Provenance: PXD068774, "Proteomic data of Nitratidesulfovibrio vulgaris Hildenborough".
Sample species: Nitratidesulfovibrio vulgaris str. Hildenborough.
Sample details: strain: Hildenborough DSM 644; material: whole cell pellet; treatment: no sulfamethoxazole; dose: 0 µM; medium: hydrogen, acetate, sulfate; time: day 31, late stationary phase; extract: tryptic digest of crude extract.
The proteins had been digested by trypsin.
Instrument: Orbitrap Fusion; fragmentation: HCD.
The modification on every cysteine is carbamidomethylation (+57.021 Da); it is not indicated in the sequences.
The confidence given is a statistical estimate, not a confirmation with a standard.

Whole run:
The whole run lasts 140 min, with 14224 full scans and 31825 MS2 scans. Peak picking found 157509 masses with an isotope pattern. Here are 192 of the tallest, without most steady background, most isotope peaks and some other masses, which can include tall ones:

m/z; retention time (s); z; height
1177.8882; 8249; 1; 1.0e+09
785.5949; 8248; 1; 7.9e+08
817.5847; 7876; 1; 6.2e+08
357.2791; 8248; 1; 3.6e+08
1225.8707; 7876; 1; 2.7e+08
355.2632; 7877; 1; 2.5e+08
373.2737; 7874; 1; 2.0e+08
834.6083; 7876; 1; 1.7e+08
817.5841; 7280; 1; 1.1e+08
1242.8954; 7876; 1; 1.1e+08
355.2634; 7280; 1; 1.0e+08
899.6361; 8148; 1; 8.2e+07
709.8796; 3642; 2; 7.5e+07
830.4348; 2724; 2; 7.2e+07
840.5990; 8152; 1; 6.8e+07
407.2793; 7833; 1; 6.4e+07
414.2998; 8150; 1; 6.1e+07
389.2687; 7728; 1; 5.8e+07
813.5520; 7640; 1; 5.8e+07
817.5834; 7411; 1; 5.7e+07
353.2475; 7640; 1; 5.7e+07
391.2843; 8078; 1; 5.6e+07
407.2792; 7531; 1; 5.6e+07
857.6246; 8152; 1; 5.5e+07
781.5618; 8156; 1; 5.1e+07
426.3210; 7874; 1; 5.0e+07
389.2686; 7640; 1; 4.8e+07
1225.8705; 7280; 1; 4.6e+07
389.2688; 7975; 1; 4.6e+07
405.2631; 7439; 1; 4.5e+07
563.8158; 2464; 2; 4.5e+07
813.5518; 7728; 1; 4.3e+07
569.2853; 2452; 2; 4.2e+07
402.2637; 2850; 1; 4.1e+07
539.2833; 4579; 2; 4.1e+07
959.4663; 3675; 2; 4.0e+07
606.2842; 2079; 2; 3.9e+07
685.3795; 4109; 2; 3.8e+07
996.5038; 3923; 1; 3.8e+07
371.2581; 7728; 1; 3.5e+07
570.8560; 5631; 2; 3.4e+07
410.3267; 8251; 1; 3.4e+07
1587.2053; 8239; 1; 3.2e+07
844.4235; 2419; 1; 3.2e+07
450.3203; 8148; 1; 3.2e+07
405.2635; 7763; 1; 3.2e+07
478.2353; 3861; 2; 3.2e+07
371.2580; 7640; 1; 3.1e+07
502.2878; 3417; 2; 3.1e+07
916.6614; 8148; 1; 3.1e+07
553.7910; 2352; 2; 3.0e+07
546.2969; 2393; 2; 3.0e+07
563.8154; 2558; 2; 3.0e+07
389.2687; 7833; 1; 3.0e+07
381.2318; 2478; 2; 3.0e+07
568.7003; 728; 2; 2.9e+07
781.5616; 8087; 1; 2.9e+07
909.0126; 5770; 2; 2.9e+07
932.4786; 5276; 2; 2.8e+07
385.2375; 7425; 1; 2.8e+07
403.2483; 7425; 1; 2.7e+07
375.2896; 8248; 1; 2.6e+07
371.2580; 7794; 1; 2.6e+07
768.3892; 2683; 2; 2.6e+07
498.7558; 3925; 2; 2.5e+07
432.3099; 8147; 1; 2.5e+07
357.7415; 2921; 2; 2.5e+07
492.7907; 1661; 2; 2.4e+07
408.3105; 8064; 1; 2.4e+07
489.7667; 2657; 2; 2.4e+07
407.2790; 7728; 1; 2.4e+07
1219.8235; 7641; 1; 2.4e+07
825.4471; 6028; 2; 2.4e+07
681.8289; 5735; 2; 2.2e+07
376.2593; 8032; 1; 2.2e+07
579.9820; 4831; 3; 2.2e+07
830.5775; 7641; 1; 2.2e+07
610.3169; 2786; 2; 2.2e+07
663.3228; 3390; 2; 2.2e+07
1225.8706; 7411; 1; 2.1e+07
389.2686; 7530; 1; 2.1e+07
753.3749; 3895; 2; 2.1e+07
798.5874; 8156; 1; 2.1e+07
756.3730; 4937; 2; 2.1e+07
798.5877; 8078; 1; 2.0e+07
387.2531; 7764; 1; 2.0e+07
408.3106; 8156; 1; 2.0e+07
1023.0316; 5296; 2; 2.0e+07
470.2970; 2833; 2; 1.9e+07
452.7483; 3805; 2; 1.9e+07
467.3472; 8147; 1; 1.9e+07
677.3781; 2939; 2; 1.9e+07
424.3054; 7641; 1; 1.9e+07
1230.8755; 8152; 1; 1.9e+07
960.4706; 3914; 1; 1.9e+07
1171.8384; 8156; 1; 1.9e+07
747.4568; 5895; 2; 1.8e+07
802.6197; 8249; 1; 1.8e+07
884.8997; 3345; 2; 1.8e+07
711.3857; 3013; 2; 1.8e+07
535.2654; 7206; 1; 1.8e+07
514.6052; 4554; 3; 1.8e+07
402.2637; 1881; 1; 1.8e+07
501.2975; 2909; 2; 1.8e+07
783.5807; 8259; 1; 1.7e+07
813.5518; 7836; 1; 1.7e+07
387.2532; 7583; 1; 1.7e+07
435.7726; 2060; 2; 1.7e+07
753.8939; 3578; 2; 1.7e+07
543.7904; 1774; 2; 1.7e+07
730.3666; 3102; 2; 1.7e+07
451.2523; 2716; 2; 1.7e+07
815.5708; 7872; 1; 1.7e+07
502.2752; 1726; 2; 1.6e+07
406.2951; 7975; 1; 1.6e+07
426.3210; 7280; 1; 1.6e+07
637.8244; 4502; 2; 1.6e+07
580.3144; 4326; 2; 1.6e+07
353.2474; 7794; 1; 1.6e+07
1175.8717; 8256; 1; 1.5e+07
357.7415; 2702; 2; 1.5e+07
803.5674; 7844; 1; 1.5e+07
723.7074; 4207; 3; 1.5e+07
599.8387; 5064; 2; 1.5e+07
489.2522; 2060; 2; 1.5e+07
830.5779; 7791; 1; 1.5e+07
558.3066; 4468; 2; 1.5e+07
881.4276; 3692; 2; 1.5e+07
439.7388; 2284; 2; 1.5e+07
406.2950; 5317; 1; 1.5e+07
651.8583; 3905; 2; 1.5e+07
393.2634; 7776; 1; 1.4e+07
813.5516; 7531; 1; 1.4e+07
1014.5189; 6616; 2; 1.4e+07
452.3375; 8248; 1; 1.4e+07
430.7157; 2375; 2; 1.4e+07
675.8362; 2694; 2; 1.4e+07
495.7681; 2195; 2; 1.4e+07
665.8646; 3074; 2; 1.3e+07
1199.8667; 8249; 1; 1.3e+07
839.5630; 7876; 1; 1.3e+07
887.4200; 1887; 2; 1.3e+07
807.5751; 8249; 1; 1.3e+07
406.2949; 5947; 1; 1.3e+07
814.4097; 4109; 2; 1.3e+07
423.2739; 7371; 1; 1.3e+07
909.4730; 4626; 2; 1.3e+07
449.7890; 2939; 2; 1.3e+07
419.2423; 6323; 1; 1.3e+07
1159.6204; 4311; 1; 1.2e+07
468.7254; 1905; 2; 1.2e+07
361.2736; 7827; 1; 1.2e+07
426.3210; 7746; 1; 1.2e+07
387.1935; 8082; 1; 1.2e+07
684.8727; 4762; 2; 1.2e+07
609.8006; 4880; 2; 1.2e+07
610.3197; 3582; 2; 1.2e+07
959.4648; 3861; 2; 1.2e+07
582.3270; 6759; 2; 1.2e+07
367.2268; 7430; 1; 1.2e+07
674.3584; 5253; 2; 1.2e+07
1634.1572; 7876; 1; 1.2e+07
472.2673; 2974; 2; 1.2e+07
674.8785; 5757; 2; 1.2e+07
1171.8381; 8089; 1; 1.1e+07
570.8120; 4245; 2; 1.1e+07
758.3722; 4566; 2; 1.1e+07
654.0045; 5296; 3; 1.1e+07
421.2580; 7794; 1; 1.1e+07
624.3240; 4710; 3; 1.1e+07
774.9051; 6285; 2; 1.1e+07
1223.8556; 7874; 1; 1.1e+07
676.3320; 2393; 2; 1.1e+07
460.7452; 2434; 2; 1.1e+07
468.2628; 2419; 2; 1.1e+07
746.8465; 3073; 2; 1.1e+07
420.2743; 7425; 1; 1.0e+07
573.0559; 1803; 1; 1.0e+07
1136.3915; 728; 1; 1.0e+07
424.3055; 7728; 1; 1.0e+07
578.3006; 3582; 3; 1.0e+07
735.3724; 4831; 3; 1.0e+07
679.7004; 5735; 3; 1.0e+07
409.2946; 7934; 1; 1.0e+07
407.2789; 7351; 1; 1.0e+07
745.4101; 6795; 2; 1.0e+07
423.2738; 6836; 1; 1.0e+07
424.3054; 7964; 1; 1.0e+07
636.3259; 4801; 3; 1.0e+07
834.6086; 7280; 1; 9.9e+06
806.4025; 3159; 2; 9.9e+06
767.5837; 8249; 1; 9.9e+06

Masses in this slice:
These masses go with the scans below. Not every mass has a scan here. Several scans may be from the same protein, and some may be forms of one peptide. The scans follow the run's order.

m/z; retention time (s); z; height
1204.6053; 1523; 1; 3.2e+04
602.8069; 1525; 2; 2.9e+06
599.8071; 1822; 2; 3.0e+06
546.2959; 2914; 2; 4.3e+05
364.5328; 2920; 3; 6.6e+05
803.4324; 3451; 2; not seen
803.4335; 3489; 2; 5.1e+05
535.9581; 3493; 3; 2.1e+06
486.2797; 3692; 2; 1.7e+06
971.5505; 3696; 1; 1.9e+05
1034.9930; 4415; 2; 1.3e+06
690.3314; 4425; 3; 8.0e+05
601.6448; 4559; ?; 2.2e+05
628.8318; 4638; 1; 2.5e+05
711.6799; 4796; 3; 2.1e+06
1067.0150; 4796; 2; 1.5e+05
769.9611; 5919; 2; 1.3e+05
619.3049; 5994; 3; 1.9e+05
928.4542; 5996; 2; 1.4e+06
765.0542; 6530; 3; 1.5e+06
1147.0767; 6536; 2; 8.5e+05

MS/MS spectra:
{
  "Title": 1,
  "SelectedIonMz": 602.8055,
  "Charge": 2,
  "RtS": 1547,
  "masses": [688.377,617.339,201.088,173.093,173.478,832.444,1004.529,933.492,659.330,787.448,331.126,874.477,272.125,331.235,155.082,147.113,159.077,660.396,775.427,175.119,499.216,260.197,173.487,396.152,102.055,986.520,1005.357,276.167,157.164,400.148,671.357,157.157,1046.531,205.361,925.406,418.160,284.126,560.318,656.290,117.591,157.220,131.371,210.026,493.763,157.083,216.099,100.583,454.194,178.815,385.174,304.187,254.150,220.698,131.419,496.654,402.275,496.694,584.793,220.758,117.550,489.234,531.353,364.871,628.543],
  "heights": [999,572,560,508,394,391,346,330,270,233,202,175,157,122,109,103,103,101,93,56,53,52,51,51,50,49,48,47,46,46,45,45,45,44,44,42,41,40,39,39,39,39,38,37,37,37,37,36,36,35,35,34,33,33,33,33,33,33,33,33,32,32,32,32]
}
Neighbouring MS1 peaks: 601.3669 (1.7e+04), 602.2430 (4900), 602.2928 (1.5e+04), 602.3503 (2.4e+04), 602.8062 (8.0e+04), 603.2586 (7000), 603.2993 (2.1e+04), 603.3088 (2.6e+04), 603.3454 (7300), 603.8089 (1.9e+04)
Peptide call: AEATGDESIAIK
Chance of being right: 99%
Ions assigned: y1 at 147.113; y2 at 260.197; y3 at 331.235; y5 at 531.353; y6 at 660.396; y7 at 775.427; y8 at 832.444; y9 at 933.492; y10 at 1004.529; b2 at 201.088; b3 at 272.125; y10-H2O at 986.520; y10-H2O^2 at 493.763; a2 at 173.093; imm(E) at 102.055
Apparently also in the isolation window: TGGDSVAGGTINR/2 at m/z 602.80, with b2 at 159.077; y1 at 175.119; b3 at 216.099; b4 at 331.126; b5 at 418.160; y5 at 560.318; y6 at 617.339; y7 at 688.377; y8 at 787.448; y9 at 874.477; y11 at 1046.531

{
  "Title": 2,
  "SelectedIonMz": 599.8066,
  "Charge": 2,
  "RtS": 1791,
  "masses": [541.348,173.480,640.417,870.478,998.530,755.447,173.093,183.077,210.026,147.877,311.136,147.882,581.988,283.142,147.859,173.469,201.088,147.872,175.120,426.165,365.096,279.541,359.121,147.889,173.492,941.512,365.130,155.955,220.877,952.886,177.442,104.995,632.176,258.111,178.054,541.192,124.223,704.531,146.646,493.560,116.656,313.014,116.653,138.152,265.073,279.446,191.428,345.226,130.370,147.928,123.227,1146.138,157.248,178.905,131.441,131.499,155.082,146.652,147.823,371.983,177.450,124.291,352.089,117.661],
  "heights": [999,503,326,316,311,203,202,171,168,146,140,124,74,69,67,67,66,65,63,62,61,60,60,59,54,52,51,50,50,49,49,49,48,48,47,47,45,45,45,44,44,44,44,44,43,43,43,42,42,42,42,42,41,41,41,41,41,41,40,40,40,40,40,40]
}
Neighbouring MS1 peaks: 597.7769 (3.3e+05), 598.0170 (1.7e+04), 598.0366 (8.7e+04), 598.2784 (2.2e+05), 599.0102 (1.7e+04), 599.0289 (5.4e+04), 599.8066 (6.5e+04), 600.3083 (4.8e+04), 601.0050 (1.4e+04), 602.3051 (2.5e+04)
Peptide call: EAGADDVPVAVR
Chance of being right: 99%
Ions assigned: y1 at 175.120; y3 at 345.226; y5 at 541.348; y6 at 640.417; y7 at 755.447; y8 at 870.478; y9 at 941.512; y10 at 998.530; b2 at 201.088; b3 at 258.111; b2-H2O at 183.077; b4-H2O at 311.136; b5-H2O at 426.165; b6-H2O at 541.192; a2 at 173.093; int(GADD) at 359.121

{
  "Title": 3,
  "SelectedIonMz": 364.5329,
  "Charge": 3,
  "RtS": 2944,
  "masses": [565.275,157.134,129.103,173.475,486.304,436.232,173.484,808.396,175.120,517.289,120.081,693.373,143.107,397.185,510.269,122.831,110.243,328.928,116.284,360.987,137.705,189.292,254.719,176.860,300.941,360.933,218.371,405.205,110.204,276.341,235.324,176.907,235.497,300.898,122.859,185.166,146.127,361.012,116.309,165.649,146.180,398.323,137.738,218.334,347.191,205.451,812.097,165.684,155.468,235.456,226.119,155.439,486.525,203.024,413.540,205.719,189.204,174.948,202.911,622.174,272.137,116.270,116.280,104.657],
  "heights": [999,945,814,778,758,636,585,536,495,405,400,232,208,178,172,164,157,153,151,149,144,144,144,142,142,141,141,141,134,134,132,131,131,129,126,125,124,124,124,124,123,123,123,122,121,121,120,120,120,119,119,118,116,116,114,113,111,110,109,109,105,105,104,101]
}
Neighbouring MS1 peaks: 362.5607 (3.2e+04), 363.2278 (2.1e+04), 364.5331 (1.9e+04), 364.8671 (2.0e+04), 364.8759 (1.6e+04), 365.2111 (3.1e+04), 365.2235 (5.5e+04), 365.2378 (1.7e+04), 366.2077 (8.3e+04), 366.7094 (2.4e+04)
Peptide call: AIVDKEFNR
Chance of being right: 99%
Ions assigned: y1 at 175.120; y3 at 436.232; y4 at 565.275; y5 at 693.373; y5^2 at 347.191; y6 at 808.396; y2-NH3 at 272.137; a2 at 157.134; imm(F) at 120.081

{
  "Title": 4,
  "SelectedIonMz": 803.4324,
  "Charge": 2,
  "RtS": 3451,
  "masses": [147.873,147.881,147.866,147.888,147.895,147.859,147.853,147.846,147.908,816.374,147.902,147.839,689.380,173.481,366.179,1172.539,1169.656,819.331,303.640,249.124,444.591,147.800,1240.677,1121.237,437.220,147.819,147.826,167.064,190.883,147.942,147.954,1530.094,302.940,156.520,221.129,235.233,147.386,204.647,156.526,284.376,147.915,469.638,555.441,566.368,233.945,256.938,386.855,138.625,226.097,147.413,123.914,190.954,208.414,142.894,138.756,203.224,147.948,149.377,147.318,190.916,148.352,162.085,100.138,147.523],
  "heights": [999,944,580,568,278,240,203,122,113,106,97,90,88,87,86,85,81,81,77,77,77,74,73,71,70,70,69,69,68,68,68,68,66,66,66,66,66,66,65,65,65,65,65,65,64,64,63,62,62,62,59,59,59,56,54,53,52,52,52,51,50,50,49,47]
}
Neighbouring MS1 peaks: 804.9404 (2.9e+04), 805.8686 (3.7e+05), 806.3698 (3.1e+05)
Peptide call: DIHAEVQANPGTLIK
Chance of being right: 60%
Close rivals: something unlisted (40%)
Ions assigned: y11 at 1169.656; y13^2 at 689.380; b3 at 366.179; b4 at 437.220

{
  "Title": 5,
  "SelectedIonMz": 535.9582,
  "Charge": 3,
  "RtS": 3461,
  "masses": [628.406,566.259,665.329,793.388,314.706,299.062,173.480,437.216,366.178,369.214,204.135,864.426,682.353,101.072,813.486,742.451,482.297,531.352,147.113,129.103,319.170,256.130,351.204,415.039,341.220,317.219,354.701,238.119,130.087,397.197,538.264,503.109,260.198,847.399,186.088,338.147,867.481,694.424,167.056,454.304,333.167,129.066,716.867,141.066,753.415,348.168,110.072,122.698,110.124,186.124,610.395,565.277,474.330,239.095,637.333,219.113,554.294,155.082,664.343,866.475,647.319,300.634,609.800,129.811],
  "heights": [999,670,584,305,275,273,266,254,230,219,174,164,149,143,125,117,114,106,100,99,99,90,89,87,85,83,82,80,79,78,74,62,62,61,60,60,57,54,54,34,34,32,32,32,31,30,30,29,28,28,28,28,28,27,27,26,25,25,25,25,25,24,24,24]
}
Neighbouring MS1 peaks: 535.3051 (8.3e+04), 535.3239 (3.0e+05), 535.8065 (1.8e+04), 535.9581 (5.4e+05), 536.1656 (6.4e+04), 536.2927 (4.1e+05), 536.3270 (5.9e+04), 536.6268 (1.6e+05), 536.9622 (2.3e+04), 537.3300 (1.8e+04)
Peptide call: DIHAEVQANPGTLIK
Chance of being right: 99%
Ions assigned: y1 at 147.113; y2 at 260.198; y4 at 474.330; y5 at 531.352; y6 at 628.406; y6^2 at 314.706; y7 at 742.451; y8 at 813.486; b3 at 366.178; b4 at 437.216; b4^2 at 219.113; b5 at 566.259; b6 at 665.329; b6^2 at 333.167; b7 at 793.388; b7^2 at 397.197; b8 at 864.426; b10^2 at 538.264; y1-H2O at 129.103; y1-NH3 at 130.087; y6-H2O at 610.395; b3-H2O at 348.168; b6-H2O at 647.319; b8-NH3 at 847.399; a6 at 637.333; int(PG) at 155.082; int(AN) at 186.088; int(PGT-H2O) at 238.119; int(PGT) at 256.130; int(HAE) at 338.147; int(PGTL) at 369.214; int(PGTLI) at 482.297; imm(Q) at 101.072; imm(H) at 110.072

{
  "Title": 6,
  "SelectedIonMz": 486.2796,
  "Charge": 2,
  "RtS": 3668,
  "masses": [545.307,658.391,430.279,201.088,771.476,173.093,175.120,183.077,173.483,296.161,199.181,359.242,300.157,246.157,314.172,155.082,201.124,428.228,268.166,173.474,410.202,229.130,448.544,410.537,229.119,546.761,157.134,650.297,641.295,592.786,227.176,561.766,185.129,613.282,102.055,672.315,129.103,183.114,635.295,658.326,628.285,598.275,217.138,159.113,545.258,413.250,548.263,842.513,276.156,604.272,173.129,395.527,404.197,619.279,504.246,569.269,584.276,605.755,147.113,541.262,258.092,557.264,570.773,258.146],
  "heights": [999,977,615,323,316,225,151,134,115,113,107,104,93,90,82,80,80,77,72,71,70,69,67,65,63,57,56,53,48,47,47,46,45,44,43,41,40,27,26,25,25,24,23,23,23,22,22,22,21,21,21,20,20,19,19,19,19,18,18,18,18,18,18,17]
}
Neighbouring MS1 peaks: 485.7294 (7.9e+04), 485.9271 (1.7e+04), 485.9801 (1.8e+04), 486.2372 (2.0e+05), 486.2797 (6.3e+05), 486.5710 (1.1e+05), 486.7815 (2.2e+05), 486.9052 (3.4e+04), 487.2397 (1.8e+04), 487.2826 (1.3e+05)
Peptide call: EAILDALAR
Chance of being right: 99%
Ions assigned: y1 at 175.120; y2 at 246.157; y3 at 359.242; y4 at 430.279; y5 at 545.307; y6 at 658.391; y7 at 771.476; y8 at 842.513; b2 at 201.088; b3 at 314.172; y2-NH3 at 229.130; y4-NH3 at 413.250; b2-H2O at 183.077; b3-H2O at 296.161; a1 at 102.055; a2 at 173.093; int(AI-CO) at 157.134; int(AI) at 185.129; int(IL-CO) at 199.181; int(LD-CO) at 201.124; int(IL) at 227.176; int(LD) at 229.119; int(LDA) at 300.157

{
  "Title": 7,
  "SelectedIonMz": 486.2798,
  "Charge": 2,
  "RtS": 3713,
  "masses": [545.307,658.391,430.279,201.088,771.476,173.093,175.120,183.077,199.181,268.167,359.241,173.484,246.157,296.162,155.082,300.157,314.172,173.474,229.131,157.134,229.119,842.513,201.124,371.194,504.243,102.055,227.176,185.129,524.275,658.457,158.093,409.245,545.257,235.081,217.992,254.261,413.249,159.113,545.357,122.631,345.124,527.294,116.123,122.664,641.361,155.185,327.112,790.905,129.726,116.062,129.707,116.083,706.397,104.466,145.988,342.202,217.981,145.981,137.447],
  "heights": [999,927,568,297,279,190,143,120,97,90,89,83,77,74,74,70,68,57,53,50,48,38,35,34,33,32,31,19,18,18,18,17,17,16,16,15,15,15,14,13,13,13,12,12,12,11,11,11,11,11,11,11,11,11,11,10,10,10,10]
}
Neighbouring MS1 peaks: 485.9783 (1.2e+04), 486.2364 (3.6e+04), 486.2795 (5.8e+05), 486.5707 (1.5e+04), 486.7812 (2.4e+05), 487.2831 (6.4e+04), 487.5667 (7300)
The same precursor as scan 6. Recurring here: that scan's y1, y2, y3, y4, y5, y6, y7 and y8.
Peptide call: EAILDALAR
Chance of being right: 99%
Ions assigned: y1 at 175.120; y2 at 246.157; y3 at 359.241; y4 at 430.279; y5 at 545.307; y6 at 658.391; y7 at 771.476; y8 at 842.513; b2 at 201.088; b3 at 314.172; y1-NH3 at 158.093; y2-NH3 at 229.131; y4-NH3 at 413.249; y5-H2O at 527.294; y6-NH3 at 641.361; b2-H2O at 183.077; b3-H2O at 296.162; b4-H2O at 409.245; b5-H2O at 524.275; a1 at 102.055; a2 at 173.093; int(AI-CO) at 157.134; int(AI) at 185.129; int(IL-CO) at 199.181; int(LD-CO) at 201.124; int(IL) at 227.176; int(LD) at 229.119; int(LDA) at 300.157; int(ILD) at 342.202; int(DALA) at 371.194

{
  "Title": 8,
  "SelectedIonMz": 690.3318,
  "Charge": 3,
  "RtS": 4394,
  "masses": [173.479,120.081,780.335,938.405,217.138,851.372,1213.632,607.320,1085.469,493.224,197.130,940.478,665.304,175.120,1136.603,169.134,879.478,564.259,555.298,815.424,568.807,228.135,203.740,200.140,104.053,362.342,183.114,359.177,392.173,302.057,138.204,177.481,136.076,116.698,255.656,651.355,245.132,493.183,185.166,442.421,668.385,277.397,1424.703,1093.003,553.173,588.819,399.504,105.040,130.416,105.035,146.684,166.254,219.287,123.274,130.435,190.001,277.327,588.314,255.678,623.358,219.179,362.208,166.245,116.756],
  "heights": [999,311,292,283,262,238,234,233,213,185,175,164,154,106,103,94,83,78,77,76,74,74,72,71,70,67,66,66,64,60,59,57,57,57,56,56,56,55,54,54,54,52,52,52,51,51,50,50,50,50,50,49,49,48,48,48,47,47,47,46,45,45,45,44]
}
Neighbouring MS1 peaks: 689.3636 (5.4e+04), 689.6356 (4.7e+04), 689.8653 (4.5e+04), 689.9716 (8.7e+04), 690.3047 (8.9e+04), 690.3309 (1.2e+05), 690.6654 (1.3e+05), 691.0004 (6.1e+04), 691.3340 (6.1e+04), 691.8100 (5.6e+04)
Peptide call: MINPVISGTAFSADTATGCR
Chance of being right: 99%
Ions assigned: y1 at 175.120; y3 at 392.173; y4 at 493.224; y5 at 564.259; y6 at 665.304; y7 at 780.335; y8 at 851.372; y9 at 938.405; y10 at 1085.469; b2 at 245.132; b3 at 359.177; b5 at 555.298; b6 at 668.385; b6-NH3 at 651.355; a2 at 217.138; imm(M) at 104.053; imm(F) at 120.081

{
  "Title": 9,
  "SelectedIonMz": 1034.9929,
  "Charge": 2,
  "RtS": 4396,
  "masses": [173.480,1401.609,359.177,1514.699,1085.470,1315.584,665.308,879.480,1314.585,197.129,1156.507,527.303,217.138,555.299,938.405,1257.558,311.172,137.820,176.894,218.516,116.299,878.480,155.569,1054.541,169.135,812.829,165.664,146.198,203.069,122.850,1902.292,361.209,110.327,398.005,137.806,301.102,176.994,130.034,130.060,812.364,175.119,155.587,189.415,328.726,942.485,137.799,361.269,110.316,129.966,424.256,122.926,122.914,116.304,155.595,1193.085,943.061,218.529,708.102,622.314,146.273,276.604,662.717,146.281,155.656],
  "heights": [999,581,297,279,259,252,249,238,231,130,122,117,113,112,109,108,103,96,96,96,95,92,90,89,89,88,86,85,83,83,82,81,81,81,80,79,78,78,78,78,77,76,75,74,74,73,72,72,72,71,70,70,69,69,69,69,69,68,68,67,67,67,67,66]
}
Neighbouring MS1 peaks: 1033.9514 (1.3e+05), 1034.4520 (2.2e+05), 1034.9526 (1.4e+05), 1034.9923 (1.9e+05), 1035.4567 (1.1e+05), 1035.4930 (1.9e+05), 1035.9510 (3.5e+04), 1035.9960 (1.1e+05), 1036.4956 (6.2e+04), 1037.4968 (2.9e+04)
Same neutral mass as scan 8, at another charge and at about the same time. Recurring here: that scan's b3, b5, y1, y6, y9 and y10.
Peptide call: MINPVISGTAFSADTATGCR
Chance of being right: 99%
Ions assigned: y1 at 175.119; y6 at 665.308; y9 at 938.405; y10 at 1085.470; y11 at 1156.507; y12 at 1257.558; y13 at 1314.585; y14 at 1401.609; y15 at 1514.699; b3 at 359.177; b5 at 555.299; a2 at 217.138; a5 at 527.303; int(NPV) at 311.172; int(INPV) at 424.256; y13 13C at 1315.584

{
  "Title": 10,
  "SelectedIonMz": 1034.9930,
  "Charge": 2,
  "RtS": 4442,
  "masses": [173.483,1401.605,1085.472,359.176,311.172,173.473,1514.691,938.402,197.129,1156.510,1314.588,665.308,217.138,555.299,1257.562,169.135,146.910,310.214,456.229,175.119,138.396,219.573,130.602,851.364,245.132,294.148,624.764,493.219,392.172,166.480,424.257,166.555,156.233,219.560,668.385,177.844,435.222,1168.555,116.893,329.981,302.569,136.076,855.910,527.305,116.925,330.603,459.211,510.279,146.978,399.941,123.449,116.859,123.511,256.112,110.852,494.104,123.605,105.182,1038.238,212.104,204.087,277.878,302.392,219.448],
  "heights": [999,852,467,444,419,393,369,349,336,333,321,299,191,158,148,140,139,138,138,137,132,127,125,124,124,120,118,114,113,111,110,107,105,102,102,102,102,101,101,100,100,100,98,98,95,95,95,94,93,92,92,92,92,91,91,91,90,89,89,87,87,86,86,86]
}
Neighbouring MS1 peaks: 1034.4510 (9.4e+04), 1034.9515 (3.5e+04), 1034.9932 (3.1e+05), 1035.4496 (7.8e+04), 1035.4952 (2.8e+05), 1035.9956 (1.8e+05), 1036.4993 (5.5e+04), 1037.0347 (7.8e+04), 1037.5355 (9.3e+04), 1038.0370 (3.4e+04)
Same precursor as scan 9. Recurring here: that scan's y6, y9, y10, y11, y12, y13, y14 and y15.
Peptide call: MINPVISGTAFSADTATGCR
Chance of being right: 99%
Ions assigned: y1 at 175.119; y3 at 392.172; y4 at 493.219; y6 at 665.308; y8 at 851.364; y9 at 938.402; y10 at 1085.472; y11 at 1156.510; y12 at 1257.562; y13 at 1314.588; y14 at 1401.605; y15 at 1514.691; y17^2 at 855.910; b2 at 245.132; b3 at 359.176; b4 at 456.229; b5 at 555.299; b6 at 668.385; a2 at 217.138; a5 at 527.305; int(PV-CO) at 169.135; int(PV) at 197.129; int(NP) at 212.104; int(PVI) at 310.214; int(NPV) at 311.172; int(INPV) at 424.257

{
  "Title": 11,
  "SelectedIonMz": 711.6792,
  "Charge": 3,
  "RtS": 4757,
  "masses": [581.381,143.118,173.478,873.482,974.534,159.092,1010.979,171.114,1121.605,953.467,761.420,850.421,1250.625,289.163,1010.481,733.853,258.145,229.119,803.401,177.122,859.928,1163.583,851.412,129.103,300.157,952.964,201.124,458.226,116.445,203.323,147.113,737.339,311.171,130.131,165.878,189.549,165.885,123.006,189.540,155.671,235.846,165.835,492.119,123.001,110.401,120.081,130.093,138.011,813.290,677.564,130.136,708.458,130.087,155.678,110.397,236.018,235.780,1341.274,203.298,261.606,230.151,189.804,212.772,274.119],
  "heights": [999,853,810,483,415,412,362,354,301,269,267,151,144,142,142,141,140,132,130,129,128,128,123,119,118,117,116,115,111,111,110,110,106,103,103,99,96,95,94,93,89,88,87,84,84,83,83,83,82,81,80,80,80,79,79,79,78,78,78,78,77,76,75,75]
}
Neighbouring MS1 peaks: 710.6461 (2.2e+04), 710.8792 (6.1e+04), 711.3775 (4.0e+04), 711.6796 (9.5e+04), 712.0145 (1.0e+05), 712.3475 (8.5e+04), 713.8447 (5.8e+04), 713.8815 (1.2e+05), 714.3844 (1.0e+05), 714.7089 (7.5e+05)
Peptide call: IDWNDTEINRDPEFLQK
Chance of being right: 90%
Ions assigned: y1 at 147.113; y6 at 761.420; y14^2 at 859.928; y15^2 at 952.964; y16^2 at 1010.481; b2 at 229.119; y1-H2O at 129.103; y1-NH3 at 130.087; y2-NH3 at 258.145; y14-NH3^2 at 851.412; a2 at 201.124; imm(F) at 120.081; imm(W) at 159.092
Apparently also in the isolation window: GLEFTYEPPVLR/2 at m/z 710.88, with b2 at 171.114; b3 at 300.157; y5 at 581.381; y7 at 873.482; y8 at 974.534; y9 at 1121.605

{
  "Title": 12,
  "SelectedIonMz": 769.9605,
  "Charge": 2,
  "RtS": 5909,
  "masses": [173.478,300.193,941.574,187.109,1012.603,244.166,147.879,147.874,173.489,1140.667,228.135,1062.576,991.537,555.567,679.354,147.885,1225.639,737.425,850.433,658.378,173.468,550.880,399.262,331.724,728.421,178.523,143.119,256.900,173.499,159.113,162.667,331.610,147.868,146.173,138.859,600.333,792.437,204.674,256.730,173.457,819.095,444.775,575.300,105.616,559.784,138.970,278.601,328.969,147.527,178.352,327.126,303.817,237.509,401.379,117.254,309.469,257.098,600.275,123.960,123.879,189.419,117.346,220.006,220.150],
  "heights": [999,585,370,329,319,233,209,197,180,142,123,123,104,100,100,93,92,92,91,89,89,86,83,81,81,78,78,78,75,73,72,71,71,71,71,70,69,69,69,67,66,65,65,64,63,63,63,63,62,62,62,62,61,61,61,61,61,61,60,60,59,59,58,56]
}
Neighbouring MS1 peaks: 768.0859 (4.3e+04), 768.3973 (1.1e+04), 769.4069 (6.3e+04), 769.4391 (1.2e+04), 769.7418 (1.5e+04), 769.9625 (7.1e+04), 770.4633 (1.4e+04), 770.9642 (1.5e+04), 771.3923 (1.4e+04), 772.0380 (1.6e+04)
Peptide call: SVLVQAGILSVDLPK
Chance of being right: 99%
Ions assigned: y2 at 244.166; y6 at 658.378; y9 at 941.574; y10 at 1012.603; y11 at 1140.667; b2 at 187.109; b3 at 300.193; b4 at 399.262; a2 at 159.113
Apparently also in the isolation window: AAGIYAQALGAFTGAR/2 at m/z 769.41, with y7 at 679.354; y8 at 792.437; y10 at 991.537; y11 at 1062.576; y12 at 1225.639

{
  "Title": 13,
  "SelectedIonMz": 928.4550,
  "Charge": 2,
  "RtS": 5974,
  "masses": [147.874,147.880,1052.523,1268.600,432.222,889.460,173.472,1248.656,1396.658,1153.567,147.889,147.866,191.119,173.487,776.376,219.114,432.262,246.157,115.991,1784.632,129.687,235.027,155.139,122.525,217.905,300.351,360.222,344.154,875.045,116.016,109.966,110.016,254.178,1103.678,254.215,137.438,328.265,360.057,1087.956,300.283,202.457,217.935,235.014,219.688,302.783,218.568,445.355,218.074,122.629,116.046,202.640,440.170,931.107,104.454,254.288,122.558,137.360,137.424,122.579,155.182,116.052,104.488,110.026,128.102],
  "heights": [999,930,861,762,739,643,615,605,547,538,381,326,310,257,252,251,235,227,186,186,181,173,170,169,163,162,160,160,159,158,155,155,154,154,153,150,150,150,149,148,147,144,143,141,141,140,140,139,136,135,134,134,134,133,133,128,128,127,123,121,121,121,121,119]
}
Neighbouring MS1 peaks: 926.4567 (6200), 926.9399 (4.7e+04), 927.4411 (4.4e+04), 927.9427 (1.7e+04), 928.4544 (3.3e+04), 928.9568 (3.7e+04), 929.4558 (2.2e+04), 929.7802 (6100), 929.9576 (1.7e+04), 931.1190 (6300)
Peptide call: AFAGLQDTYLNMVGEAR
Chance of being right: 99%
Ions assigned: y2 at 246.157; y4 at 432.222; y7 at 776.376; y8 at 889.460; y9 at 1052.523; y10 at 1153.567; y11 at 1268.600; y12 at 1396.658; b2 at 219.114; a2 at 191.119

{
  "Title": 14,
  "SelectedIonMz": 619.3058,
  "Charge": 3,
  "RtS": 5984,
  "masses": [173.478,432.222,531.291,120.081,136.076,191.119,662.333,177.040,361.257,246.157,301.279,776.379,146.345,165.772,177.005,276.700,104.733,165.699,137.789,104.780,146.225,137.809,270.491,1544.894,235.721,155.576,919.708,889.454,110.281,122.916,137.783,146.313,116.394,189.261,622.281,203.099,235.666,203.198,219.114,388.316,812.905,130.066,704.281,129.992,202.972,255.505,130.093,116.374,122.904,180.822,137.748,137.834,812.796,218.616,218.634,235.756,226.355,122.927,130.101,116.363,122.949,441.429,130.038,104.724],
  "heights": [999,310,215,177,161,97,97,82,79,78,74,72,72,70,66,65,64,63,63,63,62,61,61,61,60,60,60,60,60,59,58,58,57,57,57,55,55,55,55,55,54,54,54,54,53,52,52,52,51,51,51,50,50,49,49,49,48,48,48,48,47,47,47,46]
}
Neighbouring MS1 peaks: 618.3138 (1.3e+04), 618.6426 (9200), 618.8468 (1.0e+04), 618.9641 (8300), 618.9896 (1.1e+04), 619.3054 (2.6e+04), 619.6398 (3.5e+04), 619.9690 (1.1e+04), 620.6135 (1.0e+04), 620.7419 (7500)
The same neutral mass as scan 13, at another charge and at about the same time. Shared peaks include scan 13's b2, y2, y4, y7 and y8.
Peptide call: AFAGLQDTYLNMVGEAR
Chance of being right: 90%
Ions assigned: y2 at 246.157; y4 at 432.222; y5 at 531.291; y6 at 662.333; y7 at 776.379; y8 at 889.454; b2 at 219.114; a2 at 191.119; imm(F) at 120.081; imm(Y) at 136.076

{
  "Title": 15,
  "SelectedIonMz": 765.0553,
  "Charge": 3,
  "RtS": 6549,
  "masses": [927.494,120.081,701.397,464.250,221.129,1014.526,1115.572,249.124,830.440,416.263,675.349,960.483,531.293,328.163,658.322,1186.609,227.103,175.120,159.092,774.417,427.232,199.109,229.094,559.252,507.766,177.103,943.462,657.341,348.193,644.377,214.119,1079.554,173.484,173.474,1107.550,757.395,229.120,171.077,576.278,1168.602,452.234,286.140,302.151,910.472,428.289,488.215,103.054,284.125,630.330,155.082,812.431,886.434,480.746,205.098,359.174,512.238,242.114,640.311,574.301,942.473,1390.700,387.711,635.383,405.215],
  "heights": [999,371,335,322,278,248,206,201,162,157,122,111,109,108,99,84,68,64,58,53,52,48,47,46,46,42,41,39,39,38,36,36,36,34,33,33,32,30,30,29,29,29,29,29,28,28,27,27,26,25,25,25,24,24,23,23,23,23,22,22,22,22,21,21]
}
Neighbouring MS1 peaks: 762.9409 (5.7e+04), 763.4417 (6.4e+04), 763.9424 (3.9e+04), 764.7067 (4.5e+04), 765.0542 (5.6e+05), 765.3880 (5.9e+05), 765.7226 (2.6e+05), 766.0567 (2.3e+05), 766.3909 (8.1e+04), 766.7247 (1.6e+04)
Peptide call: TFVNNVVEGFATSPEGIDQLR
Chance of being right: 99%
Ions assigned: y1 at 175.120; y3 at 416.263; y4 at 531.293; y5 at 644.377; y6 at 701.397; y7 at 830.440; y8 at 927.494; y8^2 at 464.250; y9 at 1014.526; y9^2 at 507.766; y10 at 1115.572; y11 at 1186.609; y13 at 1390.700; b2 at 249.124; b3 at 348.193; b5 at 576.278; b6 at 675.349; b7 at 774.417; b9 at 960.483; b10 at 1107.550; y7-H2O at 812.431; y8-NH3 at 910.472; y11-H2O at 1168.602; b5-NH3 at 559.252; b6-H2O at 657.341; b6-NH3 at 658.322; b7-NH3 at 757.395; b8-NH3 at 886.434; b9-H2O at 942.473; b9-NH3 at 943.462; a2 at 221.129; a10 at 1079.554; int(GF-CO) at 177.103; int(PE-CO) at 199.109; int(GF) at 205.098; int(VN) at 214.119; int(PE) at 227.103; int(NN) at 229.094; int(VE) at 229.120; int(PEG) at 284.125; int(VEG) at 286.140; int(VNN) at 328.163; int(VNNV) at 427.232; int(PEGID) at 512.238; imm(F) at 120.081

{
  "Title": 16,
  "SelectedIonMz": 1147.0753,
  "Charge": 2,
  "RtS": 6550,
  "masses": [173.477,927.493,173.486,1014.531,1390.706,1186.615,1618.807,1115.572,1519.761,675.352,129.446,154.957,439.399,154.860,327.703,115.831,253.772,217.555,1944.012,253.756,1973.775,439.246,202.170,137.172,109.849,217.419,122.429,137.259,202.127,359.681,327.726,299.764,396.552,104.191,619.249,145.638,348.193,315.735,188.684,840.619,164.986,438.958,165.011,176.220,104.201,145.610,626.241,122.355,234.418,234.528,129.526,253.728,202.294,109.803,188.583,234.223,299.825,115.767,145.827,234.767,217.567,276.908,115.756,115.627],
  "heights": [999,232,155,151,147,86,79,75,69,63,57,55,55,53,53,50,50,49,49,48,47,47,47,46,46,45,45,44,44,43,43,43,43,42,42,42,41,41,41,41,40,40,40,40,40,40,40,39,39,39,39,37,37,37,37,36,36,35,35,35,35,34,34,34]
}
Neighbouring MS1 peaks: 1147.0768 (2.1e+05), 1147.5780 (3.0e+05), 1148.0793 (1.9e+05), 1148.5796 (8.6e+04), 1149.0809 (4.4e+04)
The same neutral mass as scan 15, at another charge and at about the same time. The peaks in common include scan 15's b3, b6, y8, y9, y10, y11 and y13.
Peptide call: TFVNNVVEGFATSPEGIDQLR
Chance of being right: 90%
Ions assigned: y8 at 927.493; y9 at 1014.531; y10 at 1115.572; y11 at 1186.615; y13 at 1390.706; y14 at 1519.761; y15 at 1618.807; b3 at 348.193; b6 at 675.352

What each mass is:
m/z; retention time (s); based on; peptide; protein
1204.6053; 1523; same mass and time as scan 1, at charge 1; AEATGDESIAIK; Phosphoenolpyruvate synthase (Q72B07)
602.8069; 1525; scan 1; AEATGDESIAIK; Phosphoenolpyruvate synthase (Q72B07)
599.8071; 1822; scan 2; EAGADDVPVAVR; Phosphoenolpyruvate synthase (Q72B07)
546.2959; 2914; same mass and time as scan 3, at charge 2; AIVDKEFNR; Phosphoenolpyruvate synthase (Q72B07)
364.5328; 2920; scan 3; AIVDKEFNR; Phosphoenolpyruvate synthase (Q72B07)
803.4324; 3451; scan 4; DIHAEVQANPGTLIK (uncertain); Phosphoenolpyruvate synthase (Q72B07), if the peptide is right
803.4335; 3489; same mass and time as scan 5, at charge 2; DIHAEVQANPGTLIK; Phosphoenolpyruvate synthase (Q72B07)
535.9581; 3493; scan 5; DIHAEVQANPGTLIK; Phosphoenolpyruvate synthase (Q72B07)
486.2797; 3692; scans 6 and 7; EAILDALAR; Phosphoenolpyruvate synthase (Q72B07)
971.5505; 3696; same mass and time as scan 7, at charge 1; EAILDALAR; Phosphoenolpyruvate synthase (Q72B07)
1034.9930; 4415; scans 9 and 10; MINPVISGTAFSADTATGCR; Phosphoenolpyruvate synthase (Q72B07)
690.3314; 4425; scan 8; MINPVISGTAFSADTATGCR; Phosphoenolpyruvate synthase (Q72B07)
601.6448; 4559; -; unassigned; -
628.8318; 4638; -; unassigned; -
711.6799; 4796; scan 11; IDWNDTEINRDPEFLQK; Phosphoenolpyruvate synthase (Q72B07)
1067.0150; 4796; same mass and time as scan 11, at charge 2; IDWNDTEINRDPEFLQK; Phosphoenolpyruvate synthase (Q72B07)
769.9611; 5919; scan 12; SVLVQAGILSVDLPK; Phosphoenolpyruvate synthase (Q72B07)
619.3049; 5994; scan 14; AFAGLQDTYLNMVGEAR; Phosphoenolpyruvate synthase (Q72B07)
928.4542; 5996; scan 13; AFAGLQDTYLNMVGEAR; Phosphoenolpyruvate synthase (Q72B07)
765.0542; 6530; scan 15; TFVNNVVEGFATSPEGIDQLR; Phosphoenolpyruvate synthase (Q72B07)
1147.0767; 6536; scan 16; TFVNNVVEGFATSPEGIDQLR; Phosphoenolpyruvate synthase (Q72B07)

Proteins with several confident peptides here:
- Scans 1, 2, 3, 5, 6, 7, 8, 9, 10, 11, 12, 13, 14, 15 and 16: 10 peptides of Phosphoenolpyruvate synthase (DVU_1833, Q72B07). These scans cover residues 90-115, 123-137, 140-160, 163-177, 193-204, 216-232, 255-275 and 294-313 of its 1191 residues. Scan 4 may belong here too.